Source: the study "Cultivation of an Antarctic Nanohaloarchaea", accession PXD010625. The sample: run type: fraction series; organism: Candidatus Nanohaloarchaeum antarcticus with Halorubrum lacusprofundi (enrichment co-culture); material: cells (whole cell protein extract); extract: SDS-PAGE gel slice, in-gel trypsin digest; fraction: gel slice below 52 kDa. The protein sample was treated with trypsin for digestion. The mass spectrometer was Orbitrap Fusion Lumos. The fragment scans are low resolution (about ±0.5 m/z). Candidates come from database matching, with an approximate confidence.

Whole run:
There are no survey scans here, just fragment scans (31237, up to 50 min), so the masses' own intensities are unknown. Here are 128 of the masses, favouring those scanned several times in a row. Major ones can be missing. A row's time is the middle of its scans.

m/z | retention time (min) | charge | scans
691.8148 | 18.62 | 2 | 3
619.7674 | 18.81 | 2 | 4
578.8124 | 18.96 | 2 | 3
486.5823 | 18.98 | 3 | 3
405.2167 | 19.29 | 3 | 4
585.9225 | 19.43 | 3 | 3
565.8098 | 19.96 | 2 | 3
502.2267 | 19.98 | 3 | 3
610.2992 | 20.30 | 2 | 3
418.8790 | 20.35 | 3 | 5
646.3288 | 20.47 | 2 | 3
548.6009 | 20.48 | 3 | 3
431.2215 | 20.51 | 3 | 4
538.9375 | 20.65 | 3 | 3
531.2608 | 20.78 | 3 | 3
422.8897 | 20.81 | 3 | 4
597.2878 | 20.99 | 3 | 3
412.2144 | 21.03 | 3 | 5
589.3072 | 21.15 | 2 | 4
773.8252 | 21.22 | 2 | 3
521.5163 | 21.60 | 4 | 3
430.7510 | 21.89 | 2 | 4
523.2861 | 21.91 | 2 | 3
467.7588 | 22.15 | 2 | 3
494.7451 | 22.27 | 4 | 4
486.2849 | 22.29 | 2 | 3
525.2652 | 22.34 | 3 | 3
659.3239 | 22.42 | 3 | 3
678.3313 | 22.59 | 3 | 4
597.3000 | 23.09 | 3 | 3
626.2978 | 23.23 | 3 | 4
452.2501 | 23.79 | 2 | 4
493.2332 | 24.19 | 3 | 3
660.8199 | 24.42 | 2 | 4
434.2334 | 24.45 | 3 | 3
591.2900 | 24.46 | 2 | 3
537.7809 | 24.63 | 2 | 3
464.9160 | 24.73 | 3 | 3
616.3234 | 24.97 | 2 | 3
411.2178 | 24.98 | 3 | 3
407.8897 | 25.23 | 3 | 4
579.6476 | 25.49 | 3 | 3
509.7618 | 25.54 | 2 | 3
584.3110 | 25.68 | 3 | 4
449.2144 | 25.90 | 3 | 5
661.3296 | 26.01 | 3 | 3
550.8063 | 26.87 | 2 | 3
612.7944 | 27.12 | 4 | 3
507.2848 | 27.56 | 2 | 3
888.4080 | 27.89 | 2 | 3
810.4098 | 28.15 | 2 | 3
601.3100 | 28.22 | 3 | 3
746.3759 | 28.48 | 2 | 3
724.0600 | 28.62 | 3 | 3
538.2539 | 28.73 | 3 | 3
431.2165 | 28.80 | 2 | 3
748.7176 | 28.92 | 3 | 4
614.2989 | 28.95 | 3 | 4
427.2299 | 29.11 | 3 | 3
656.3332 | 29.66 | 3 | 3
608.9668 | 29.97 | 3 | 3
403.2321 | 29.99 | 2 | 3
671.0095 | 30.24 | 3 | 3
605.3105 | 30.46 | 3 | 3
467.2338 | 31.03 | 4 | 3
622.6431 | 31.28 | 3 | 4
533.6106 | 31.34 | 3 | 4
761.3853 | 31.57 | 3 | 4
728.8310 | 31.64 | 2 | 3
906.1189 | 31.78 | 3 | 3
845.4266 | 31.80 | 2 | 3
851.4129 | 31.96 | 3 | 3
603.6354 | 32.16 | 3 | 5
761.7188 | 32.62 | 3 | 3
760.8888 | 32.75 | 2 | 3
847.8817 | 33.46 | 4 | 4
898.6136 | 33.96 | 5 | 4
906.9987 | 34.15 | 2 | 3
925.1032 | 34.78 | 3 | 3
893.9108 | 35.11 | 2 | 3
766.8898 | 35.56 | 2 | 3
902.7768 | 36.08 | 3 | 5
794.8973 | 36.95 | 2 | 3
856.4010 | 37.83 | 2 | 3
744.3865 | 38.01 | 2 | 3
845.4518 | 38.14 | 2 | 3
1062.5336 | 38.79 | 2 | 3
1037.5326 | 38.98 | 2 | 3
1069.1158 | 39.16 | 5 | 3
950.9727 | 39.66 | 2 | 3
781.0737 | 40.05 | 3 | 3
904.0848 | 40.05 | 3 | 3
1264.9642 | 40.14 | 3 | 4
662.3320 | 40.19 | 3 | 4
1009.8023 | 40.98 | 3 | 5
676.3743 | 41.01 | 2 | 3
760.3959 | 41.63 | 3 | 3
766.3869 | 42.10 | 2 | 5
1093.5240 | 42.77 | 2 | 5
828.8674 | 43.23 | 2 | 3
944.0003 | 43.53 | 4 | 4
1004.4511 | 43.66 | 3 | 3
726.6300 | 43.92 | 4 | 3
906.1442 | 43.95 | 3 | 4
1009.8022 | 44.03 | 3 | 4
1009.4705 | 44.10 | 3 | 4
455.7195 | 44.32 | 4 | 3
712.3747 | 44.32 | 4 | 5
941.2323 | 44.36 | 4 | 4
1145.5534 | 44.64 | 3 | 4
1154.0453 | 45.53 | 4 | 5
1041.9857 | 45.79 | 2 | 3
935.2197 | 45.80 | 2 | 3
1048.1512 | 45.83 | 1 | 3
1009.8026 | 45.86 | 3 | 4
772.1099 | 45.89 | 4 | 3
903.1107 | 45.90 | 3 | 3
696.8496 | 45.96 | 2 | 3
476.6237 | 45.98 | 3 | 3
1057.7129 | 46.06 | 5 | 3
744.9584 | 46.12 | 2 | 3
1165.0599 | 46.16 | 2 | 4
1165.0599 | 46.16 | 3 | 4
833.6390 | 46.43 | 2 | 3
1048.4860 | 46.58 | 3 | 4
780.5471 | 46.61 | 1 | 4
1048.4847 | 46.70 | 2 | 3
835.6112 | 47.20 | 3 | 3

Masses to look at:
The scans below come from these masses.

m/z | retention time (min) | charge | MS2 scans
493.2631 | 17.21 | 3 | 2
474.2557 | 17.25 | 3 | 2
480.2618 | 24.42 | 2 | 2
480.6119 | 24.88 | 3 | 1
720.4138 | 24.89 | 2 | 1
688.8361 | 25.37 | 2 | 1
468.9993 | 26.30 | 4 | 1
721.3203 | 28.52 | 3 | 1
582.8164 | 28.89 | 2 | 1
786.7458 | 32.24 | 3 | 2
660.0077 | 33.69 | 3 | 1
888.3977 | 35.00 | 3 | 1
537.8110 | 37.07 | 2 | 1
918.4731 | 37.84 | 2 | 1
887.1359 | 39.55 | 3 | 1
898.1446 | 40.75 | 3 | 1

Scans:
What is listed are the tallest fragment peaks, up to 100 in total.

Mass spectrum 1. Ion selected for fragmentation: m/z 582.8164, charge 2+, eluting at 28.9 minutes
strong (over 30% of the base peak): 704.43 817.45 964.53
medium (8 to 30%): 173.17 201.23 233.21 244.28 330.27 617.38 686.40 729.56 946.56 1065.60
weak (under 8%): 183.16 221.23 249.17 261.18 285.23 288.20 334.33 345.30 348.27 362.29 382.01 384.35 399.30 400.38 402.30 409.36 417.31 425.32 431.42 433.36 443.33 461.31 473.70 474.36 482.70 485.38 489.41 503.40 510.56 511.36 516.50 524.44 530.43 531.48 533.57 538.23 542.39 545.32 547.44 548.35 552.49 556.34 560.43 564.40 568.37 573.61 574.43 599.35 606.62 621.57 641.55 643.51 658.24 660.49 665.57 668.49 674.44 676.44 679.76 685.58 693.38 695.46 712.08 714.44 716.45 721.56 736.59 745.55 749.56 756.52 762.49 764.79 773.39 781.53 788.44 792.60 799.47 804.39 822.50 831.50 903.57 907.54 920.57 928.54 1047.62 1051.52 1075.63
Candidates:
1) VTFLSGGTGTPK, 0.99
Matched peaks: 704.43 -> y8, 964.53 -> y10, 817.45 -> y9, 617.38 -> y7, 330.27 -> b3-H2O, 1065.60 -> y11, 686.40 -> y8-H2O, 244.28 -> y2, 173.17 -> a2, 201.23 -> b2, 946.56 -> y10-H2O, 560.43 -> y6, 348.27 -> b3, 799.47 -> y9-H2O, 433.36 -> a4, 599.35 -> y7-H2O, 443.33 -> b4-H2O, 461.31 -> b4, 503.40 -> y5, 1047.62 -> y11-H2O, 183.16 -> b2-H2O, 345.30 -> y3, 384.35 -> y4-H2O, 530.43 -> b5-H2O, 745.55 -> b8-H2O

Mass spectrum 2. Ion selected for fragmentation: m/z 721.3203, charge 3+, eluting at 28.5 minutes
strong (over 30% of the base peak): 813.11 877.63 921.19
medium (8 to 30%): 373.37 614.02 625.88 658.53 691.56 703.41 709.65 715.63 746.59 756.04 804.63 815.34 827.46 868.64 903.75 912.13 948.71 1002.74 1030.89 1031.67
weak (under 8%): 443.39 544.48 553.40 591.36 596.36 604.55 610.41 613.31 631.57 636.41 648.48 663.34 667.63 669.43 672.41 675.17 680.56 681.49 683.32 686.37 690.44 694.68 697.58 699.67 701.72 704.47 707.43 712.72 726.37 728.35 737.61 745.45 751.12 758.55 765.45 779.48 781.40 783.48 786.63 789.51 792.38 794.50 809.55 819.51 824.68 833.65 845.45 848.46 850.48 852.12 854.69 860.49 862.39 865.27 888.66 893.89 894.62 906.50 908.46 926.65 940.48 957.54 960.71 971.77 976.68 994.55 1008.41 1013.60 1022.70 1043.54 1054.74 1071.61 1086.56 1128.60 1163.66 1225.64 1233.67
Candidates:
1) TGYSENEMYINDVREGER, 0.99
Matched peaks: 921.19 -> y15^2+, 813.11 -> y13^2+, 877.63 -> y14^2+, 691.56 -> y11^2+, 1002.74 -> y16^2+, 756.04 -> y12^2+, 912.13 -> y15-H2O^2+ or b8, 625.88 -> y10^2+, 715.63 -> prec-H2O^3+, 868.64 -> y14-H2O^2+, 709.65 -> b12^2+, 373.37 -> y6^2+, 1030.89 -> y17^2+, 781.40 -> b7, 745.45 -> y6, 860.49 -> y7

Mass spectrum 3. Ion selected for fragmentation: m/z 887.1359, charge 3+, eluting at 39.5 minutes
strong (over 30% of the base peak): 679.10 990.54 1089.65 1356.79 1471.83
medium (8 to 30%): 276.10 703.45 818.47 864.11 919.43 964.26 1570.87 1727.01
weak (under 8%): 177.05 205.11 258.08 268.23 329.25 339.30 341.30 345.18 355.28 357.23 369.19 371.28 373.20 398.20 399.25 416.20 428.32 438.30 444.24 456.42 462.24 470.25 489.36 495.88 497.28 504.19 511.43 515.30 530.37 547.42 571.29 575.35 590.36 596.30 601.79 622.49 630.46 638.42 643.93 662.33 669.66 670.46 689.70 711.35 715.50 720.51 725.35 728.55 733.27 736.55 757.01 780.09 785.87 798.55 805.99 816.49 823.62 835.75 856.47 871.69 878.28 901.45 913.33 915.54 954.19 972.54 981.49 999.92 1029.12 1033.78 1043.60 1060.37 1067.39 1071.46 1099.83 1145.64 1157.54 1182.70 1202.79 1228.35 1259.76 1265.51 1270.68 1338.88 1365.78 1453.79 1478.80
Candidates:
1) GFAADLSATVGVVDPGLVATDLTGKER, 0.99
Matched peaks: 1356.79 -> y13, 679.10 -> y13^2+, 1471.83 -> y14, 990.54 -> y9 or b11, 1089.65 -> y10 or b12, 1570.87 -> y15 or b17, 864.11 -> y17^2+, 1727.01 -> y17, 919.43 -> y8, 703.45 -> y6, 964.26 -> y19^2+, 276.10 -> b3, 818.47 -> y7, 1259.76 -> y12, 1099.83 -> y22^2+, 736.55 -> y14^2+, 1202.79 -> y11, 816.49 -> b9-H2O, 489.36 -> y4, 590.36 -> y5, 205.11 -> b2, 575.35 -> b6, 462.24 -> b5, 444.24 -> b5-H2O, 662.33 -> b7, 1453.79 -> y14-H2O, 329.25 -> b4-H2O, 1228.35 -> y25^2+, 915.54 -> b10-H2O

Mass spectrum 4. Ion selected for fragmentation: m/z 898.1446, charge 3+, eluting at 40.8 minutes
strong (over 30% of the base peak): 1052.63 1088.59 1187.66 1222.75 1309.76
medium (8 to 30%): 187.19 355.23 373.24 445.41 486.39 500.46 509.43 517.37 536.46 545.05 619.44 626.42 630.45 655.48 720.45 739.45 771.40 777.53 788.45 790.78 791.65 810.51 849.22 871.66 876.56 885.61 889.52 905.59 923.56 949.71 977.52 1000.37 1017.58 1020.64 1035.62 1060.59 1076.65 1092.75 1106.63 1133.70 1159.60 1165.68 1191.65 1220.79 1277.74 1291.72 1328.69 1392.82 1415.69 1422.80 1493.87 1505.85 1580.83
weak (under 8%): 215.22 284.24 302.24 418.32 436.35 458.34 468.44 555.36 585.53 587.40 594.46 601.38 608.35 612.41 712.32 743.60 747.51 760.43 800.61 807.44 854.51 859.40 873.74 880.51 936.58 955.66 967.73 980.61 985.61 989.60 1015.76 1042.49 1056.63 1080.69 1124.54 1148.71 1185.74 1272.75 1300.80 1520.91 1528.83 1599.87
Candidates:
1) TRVETSNTQAVLDGSLDQFIVASLK, 0.99
Matched peaks: 1088.59 -> b10 or b20^2+, 1187.66 -> b11, 1392.82 -> y13, 1020.64 -> y9, 545.05 -> b10^2+, 1277.74 -> y12, 1505.85 -> y14, 1017.58 -> b9, 889.52 -> b8, 500.46 -> y5-NH3 or b9-H2O^2+, 1133.70 -> y10, 788.45 -> b7, 905.59 -> y8, 949.71 -> b18-H2O^2+, 885.61 -> b17-H2O^2+, 509.43 -> b9^2+, 630.45 -> y6, 486.39 -> b4, 777.53 -> y7, 1060.59 -> a10, 517.37 -> y5, 1220.79 -> y11, 445.41 -> b8^2+, 1415.69 -> b13, 771.40 -> b7-NH3 or b15-H2O^2+, 418.32 -> y4, 1300.80 -> b12, 989.60 -> a9, 612.41 -> y6-H2O, 594.46 -> b11^2+, 587.40 -> b5, 458.34 -> a4

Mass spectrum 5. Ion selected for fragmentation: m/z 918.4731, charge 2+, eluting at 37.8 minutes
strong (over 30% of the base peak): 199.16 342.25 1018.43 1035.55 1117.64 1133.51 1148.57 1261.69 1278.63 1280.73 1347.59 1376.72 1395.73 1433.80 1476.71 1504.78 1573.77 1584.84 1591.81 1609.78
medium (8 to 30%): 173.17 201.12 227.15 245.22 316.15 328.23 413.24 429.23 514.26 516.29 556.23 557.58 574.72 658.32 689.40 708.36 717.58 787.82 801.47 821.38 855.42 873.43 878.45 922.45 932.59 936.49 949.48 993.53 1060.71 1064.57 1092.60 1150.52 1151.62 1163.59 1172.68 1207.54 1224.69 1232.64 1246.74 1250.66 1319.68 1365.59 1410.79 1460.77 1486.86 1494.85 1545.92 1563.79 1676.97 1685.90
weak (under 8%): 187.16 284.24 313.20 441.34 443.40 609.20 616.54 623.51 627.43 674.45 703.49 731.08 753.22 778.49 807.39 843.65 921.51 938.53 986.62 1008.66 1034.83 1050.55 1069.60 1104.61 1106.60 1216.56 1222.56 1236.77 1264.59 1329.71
Candidates:
1) LLDVDYGRTDLDGASLI, 0.99
Matched peaks: 1573.77 -> b15-H2O, 1376.72 -> b12, 1148.57 -> b10, 1591.81 -> b15, 1504.78 -> b14, 1395.73 -> y13, 342.25 -> b3, 1609.78 -> y15, 1280.73 -> y12, 199.16 -> a2, 1433.80 -> b13, 1117.64 -> y11, 1261.69 -> b11, 1494.85 -> y14, 227.15 -> b2, 413.24 -> a4, 245.22 -> y2, 932.59 -> b8, 1563.79 -> a15, 717.58 -> b13^2+, 556.23 -> b5, 1486.86 -> b14-H2O, 1060.71 -> y10, 441.34 -> b4

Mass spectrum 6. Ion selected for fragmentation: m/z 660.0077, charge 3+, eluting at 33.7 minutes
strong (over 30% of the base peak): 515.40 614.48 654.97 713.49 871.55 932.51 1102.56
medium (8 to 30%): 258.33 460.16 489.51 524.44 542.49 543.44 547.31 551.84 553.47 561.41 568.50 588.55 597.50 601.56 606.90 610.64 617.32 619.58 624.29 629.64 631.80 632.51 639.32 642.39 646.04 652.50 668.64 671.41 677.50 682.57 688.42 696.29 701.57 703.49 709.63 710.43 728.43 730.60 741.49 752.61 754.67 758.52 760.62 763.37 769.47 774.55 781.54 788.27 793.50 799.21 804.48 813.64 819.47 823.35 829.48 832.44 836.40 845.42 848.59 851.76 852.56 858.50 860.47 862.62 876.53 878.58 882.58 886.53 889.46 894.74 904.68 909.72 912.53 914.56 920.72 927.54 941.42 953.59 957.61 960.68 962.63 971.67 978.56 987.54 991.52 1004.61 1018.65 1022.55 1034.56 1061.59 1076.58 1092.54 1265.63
Candidates:
1) AVDKFPPMTDYVVPSGVR, 0.99
Matched peaks: 515.40 -> y5, 614.48 -> y6, 1102.56 -> b10, 713.49 -> y7, 876.53 -> y8, 709.63 -> y13^2+, 1265.63 -> b11, 561.41 -> b5, 991.52 -> y9, 886.53 -> b8, 1092.54 -> y10, 858.50 -> y8-H2O or a8, 904.68 -> y16^2+, 551.84 -> b10^2+, 987.54 -> b9

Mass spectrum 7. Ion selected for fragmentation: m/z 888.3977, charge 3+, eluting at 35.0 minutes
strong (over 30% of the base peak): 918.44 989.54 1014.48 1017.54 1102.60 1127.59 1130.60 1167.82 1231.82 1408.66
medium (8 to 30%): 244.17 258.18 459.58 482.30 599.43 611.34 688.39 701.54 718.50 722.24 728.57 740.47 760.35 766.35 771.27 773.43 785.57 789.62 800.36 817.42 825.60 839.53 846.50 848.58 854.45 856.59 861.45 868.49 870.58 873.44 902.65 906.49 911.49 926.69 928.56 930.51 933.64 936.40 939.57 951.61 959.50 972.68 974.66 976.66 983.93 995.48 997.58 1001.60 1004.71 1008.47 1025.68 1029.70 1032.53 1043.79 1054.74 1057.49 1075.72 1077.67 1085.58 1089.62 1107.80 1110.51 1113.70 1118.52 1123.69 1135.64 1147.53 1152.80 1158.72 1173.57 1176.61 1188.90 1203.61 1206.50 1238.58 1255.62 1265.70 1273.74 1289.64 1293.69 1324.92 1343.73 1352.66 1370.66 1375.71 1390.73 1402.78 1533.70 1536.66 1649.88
Candidates:
1) TRPEDFDGVLYDQLC(+57.02)NEETAYK, 0.90
Matched peaks: 1017.54 -> b9, 1130.60 -> b10, 918.44 -> b8, 1014.48 -> y8, 1102.60 -> a10, 989.54 -> a9, 1127.59 -> y9, 1408.66 -> b12, 861.45 -> b7, 1370.66 -> y11, 854.45 -> y7, 1533.70 -> y12, 1293.69 -> b11, 599.43 -> b5, 1238.58 -> y10-NH3, 482.30 -> y4, 740.47 -> y6, 1255.62 -> y10, 1203.61 -> y20^2+, 258.18 -> b2, 1536.66 -> b13, 611.34 -> y5, 873.44 -> y14^2+, 959.50 -> y16^2+, 1110.51 -> y9-NH3, 1649.88 -> b14, 825.60 -> b14^2+, 1390.73 -> b12-H2O

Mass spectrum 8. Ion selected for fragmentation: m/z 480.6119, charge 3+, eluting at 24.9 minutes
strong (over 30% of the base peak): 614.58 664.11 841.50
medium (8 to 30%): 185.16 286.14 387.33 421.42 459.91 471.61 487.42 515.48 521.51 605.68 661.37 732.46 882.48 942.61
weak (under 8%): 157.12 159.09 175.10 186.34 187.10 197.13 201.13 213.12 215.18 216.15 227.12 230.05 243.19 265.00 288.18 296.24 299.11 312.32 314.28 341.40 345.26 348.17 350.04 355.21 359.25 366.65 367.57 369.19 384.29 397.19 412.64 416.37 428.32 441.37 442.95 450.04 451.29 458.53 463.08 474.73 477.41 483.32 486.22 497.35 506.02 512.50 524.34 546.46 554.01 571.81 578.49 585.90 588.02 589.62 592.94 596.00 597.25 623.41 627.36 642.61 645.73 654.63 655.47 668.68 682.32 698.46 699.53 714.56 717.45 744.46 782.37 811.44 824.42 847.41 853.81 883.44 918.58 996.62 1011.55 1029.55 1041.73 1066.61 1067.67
Candidates:
1) IVGEVTPEKAAVAR, 0.99
Matched peaks: 614.58 -> y12^2+, 841.50 -> y8, 664.11 -> y13^2+, 421.42 -> y8^2+, 471.61 -> y9^2+, 185.16 -> a2, 942.61 -> y9, 605.68 -> y12-H2O^2+ or y12-NH3^2+, 521.51 -> y10^2+, 487.42 -> y5, 213.12 -> b2, 585.90 -> y11^2+, 744.46 -> y7, 1041.73 -> y10, 416.37 -> y4, 157.12 -> y1-H2O

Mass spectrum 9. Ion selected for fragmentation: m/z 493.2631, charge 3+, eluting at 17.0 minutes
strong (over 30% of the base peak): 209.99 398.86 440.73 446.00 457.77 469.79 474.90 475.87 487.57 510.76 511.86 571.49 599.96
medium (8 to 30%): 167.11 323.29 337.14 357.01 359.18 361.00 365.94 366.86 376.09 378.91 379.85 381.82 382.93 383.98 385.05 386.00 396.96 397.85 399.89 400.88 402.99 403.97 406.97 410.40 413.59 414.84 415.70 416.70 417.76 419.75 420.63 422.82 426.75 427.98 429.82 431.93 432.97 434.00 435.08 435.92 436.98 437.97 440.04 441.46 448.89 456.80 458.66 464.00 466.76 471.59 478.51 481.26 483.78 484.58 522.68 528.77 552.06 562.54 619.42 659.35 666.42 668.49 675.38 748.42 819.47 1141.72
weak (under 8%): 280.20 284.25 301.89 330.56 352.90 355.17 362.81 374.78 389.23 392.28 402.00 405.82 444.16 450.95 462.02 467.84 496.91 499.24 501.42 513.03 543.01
Candidates:
1) AAH(+57.02)PPKAEKDQTK, 0.55
2) (+57.02)-AAHPPKAEKDQTK, 0.15
Same sequence; the site is what is uncertain.
Matched peaks for the leading candidate: 571.49 -> y10^2+, 446.00 -> y11^3+, 469.79 -> y12^3+, 487.57 -> prec-H2O^3+, 337.14 -> b3, 365.94 -> b7^2+ or y6-H2O^2+, 666.42 -> b12^2+, 819.47 -> y7, 376.09 -> y3, 668.49 -> y11^2+, 410.40 -> y7^2+, 619.42 -> y5, 748.42 -> y6, 552.06 -> b10^2+, 359.18 -> y3-NH3, 659.35 -> b6, 1141.72 -> y10, 374.78 -> y6^2+, 543.01 -> b10-H2O^2+

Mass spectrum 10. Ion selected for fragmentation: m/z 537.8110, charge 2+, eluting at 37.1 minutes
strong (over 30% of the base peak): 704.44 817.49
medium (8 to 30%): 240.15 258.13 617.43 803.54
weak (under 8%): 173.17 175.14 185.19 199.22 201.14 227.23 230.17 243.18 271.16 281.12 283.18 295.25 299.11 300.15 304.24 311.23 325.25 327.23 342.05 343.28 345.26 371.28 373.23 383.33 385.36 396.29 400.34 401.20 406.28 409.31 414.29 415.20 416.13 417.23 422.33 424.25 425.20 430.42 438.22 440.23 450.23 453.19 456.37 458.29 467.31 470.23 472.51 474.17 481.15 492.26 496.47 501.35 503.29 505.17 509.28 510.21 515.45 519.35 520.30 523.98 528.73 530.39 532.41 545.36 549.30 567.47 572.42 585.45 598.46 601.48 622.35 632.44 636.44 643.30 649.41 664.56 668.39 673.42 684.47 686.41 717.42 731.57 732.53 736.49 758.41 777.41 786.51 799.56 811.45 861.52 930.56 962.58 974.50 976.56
Candidates:
1) GSIISSLLER, 0.99
Matched peaks: 704.44 -> y6, 817.49 -> y7, 617.43 -> y5, 240.15 -> b3-H2O, 258.13 -> b3, 417.23 -> y3, 530.39 -> y4, 930.56 -> y8, 509.28 -> y9^2+, 686.41 -> y6-H2O, 343.28 -> a4, 175.14 -> y1, 458.29 -> b5, 799.56 -> y7-H2O, 371.28 -> b4, 304.24 -> y2, 409.31 -> y7^2+

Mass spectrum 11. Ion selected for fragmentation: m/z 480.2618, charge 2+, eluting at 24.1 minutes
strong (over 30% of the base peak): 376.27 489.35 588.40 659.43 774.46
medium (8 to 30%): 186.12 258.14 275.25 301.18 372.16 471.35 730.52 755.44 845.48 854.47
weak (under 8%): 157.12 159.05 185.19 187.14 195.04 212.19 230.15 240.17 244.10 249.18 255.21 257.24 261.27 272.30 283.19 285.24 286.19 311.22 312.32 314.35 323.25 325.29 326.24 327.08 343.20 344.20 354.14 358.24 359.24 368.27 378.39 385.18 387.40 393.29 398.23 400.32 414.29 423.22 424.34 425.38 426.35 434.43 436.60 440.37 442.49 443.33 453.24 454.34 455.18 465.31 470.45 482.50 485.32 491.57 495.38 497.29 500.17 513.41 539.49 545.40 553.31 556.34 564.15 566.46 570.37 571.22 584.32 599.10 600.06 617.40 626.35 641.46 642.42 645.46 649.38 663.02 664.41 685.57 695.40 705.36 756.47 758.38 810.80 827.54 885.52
Candidates:
1) GGADAVLTQK, 0.99
Matched peaks: 774.46 -> y7, 659.43 -> y6, 588.40 -> y5, 489.35 -> y4, 376.27 -> y3, 845.48 -> y8, 301.18 -> b4, 258.14 -> y2-NH3, 186.12 -> b3, 372.16 -> b5, 275.25 -> y2, 354.14 -> b5-H2O, 453.24 -> b6-H2O, 570.37 -> y5-H2O, 283.19 -> b4-H2O, 885.52 -> y9-NH3, 359.24 -> y3-NH3, 827.54 -> y8-H2O, 641.46 -> y6-H2O, 584.32 -> b7, 358.24 -> y3-H2O

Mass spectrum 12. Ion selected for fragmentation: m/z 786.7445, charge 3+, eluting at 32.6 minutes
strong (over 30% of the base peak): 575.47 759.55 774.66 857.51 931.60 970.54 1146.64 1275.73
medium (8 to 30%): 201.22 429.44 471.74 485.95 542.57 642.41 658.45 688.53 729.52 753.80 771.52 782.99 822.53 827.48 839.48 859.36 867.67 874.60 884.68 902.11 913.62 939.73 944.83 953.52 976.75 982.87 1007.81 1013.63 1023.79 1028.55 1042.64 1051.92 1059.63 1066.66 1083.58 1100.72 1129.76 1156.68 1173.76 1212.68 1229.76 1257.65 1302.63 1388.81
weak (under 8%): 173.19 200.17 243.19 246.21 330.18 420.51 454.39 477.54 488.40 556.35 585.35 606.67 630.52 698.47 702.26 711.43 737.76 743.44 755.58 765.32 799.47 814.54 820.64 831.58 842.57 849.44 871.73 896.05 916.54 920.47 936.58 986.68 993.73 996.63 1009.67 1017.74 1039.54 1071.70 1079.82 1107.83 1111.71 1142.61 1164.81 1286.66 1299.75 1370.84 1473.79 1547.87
Candidates:
1) AQGEKQSQILESQGDAISTVLR, 0.99
Matched peaks: 931.60 -> y9, 1146.64 -> y11, 857.51 -> b8, 970.54 -> b9, 1275.73 -> y12, 575.47 -> y5, 759.55 -> y7, 1051.92 -> y19^2+, 1059.63 -> y10, 874.60 -> y8, 688.53 -> y6, 1083.58 -> b10 or b21-H2O^2+, 1388.81 -> y13, 1042.64 -> y10-NH3 or y19-H2O^2+, 485.95 -> b9^2+, 1212.68 -> b11, 429.44 -> b8^2+, 859.36 -> y16^2+, 658.45 -> y18^3+, 953.52 -> b9-NH3, 839.48 -> b8-H2O, 642.41 -> b6, 729.52 -> b7, 913.62 -> y9-H2O, 542.57 -> b10^2+, 1066.66 -> b10-NH3, 488.40 -> y4, 986.68 -> b19^2+, 711.43 -> b7-H2O, 1299.75 -> b12, 200.17 -> b2, 1370.84 -> y13-H2O

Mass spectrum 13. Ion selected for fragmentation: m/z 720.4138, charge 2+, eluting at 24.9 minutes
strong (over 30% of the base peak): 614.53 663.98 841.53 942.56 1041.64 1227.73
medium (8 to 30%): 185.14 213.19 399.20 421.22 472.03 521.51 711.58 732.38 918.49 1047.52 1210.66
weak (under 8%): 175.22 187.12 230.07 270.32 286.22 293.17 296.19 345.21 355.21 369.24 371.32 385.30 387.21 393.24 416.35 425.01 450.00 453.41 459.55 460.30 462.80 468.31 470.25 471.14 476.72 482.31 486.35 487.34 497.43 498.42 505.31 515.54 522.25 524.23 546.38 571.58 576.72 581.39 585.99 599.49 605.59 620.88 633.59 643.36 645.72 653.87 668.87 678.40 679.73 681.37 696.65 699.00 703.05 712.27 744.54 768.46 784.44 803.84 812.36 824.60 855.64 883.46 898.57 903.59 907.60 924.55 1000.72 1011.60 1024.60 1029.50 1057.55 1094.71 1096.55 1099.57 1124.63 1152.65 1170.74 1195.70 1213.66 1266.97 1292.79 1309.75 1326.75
Same neutral mass as scan 8, at another charge and at about the same time. Recurring here: scan 8's y8^2+, y9, y9^2+, y10, y10^2+, y11^2+, y12^2+ and y13^2+.
Candidates:
1) IVGEVTPEKAAVAR, 0.99
Matched peaks: 841.53 -> y8, 1227.73 -> y12, 942.56 -> y9, 614.53 -> y12^2+, 1041.64 -> y10, 663.98 -> y13^2+, 399.20 -> b4, 711.58 -> prec-H2O^2+, 185.14 -> a2, 472.03 -> y9^2+, 213.19 -> b2, 421.22 -> y8^2+, 521.51 -> y10^2+, 1210.66 -> y12-NH3, 1326.75 -> y13, 1170.74 -> y11, 487.34 -> y5, 581.39 -> b6-H2O, 270.32 -> b3, 371.32 -> a4, 498.42 -> b5, 585.99 -> y11^2+, 744.54 -> y7, 599.49 -> b6, 924.55 -> y9-H2O, 175.22 -> y1, 1152.65 -> y11-H2O, 416.35 -> y4, 345.21 -> y3

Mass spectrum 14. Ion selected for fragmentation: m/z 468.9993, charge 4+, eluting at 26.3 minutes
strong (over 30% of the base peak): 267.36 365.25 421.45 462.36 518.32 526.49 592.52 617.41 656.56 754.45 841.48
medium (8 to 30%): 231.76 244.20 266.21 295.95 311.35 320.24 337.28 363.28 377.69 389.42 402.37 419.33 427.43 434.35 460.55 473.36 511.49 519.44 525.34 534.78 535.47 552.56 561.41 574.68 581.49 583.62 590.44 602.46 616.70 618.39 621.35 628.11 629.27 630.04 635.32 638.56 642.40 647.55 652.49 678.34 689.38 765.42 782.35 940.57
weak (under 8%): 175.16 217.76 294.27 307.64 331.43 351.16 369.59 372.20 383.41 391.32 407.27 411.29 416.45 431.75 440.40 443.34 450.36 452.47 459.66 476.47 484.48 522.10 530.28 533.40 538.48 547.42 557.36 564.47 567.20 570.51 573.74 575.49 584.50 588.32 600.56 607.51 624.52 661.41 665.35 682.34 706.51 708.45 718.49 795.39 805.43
Candidates:
1) AGHVPVGADQVSHVEITR as its M+1 isotope, 0.99
Matched peaks: 656.56 -> y12^2+, 841.48 -> y7, 592.52 -> y10^2+, 617.41 -> y5, 421.45 -> y7^2+, 365.25 -> b4, 754.45 -> y6, 518.32 -> y4, 462.36 -> b5, 628.11 -> y11^2+, 940.57 -> y8, 266.21 -> b3, 561.41 -> b6, 519.44 -> y4 iso1, 590.44 -> a7, 689.38 -> b8, 534.78 -> y9^2+, 337.28 -> a4, 231.76 -> b5^2+, 175.16 -> y1

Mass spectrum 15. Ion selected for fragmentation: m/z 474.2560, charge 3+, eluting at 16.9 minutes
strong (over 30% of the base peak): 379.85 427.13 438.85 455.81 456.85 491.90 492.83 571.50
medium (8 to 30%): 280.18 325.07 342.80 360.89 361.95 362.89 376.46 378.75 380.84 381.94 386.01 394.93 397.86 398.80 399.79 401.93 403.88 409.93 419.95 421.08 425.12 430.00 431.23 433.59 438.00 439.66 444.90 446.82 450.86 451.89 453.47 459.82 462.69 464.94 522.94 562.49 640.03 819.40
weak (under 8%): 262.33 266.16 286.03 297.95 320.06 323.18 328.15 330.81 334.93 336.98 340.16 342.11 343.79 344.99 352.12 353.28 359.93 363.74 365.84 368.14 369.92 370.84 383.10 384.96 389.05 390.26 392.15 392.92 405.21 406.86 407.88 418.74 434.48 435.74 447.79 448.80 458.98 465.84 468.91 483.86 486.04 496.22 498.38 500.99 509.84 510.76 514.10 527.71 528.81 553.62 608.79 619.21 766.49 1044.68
Candidates:
1) AAHPPKAEKDQTK, 0.45
Matched peaks: 571.50 -> y10^2+, 456.85 -> b9-H2O^2+, 427.13 -> y11^3+, 522.94 -> y9^2+, 376.46 -> y3, 450.86 -> y12^3+, 401.93 -> b8^2+, 280.18 -> b3, 640.03 -> y11^2+, 819.40 -> y7, 1044.68 -> y9, 619.21 -> y5

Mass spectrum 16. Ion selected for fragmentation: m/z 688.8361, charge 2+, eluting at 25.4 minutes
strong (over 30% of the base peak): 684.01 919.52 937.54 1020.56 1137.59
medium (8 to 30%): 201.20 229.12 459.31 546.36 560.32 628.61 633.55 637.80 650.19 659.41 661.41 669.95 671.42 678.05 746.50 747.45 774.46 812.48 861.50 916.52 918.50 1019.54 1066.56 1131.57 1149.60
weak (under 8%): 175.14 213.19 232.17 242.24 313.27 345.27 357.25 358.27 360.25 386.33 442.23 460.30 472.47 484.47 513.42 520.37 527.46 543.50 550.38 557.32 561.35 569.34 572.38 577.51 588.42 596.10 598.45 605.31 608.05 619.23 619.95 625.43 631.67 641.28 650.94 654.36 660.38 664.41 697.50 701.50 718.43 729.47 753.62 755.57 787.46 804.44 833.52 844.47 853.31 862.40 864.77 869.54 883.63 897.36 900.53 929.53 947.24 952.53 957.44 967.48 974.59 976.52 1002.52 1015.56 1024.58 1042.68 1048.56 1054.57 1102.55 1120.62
Candidates:
1) DIETGDSVTVQGR, 0.90
Matched peaks: 861.50 -> y8, 560.32 -> y5, 201.20 -> a2, 918.50 -> y9, 659.41 -> y6, 1019.54 -> y10, 459.31 -> y4 or b4, 229.12 -> b2, 746.50 -> y7, 1131.57 -> y11-NH3, 561.35 -> y5 iso1, 360.25 -> y3, 358.27 -> b3, 718.43 -> b7, 862.40 -> y8 iso1, 1002.52 -> y10-NH3, 660.38 -> y6 iso1, 844.47 -> y8-NH3, 175.14 -> y1, 232.17 -> y2, 729.47 -> y7-NH3

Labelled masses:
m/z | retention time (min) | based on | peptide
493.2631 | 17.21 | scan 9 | AAH(+57.02)PPKAEKDQTK (uncertain)
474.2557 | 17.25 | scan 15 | AAHPPKAEKDQTK (only a guess)
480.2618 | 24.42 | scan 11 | GGADAVLTQK
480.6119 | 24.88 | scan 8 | IVGEVTPEKAAVAR
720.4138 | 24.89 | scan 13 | IVGEVTPEKAAVAR
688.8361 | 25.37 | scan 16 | DIETGDSVTVQGR
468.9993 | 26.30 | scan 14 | AGHVPVGADQVSHVEITR as its M+1 isotope
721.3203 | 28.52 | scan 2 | TGYSENEMYINDVREGER
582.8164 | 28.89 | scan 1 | VTFLSGGTGTPK
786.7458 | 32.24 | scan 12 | AQGEKQSQILESQGDAISTVLR
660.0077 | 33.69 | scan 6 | AVDKFPPMTDYVVPSGVR
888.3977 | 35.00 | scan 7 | TRPEDFDGVLYDQLC(+57.02)NEETAYK
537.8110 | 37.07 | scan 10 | GSIISSLLER
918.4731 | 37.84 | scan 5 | LLDVDYGRTDLDGASLI
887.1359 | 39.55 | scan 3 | GFAADLSATVGVVDPGLVATDLTGKER
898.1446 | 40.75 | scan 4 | TRVETSNTQAVLDGSLDQFIVASLK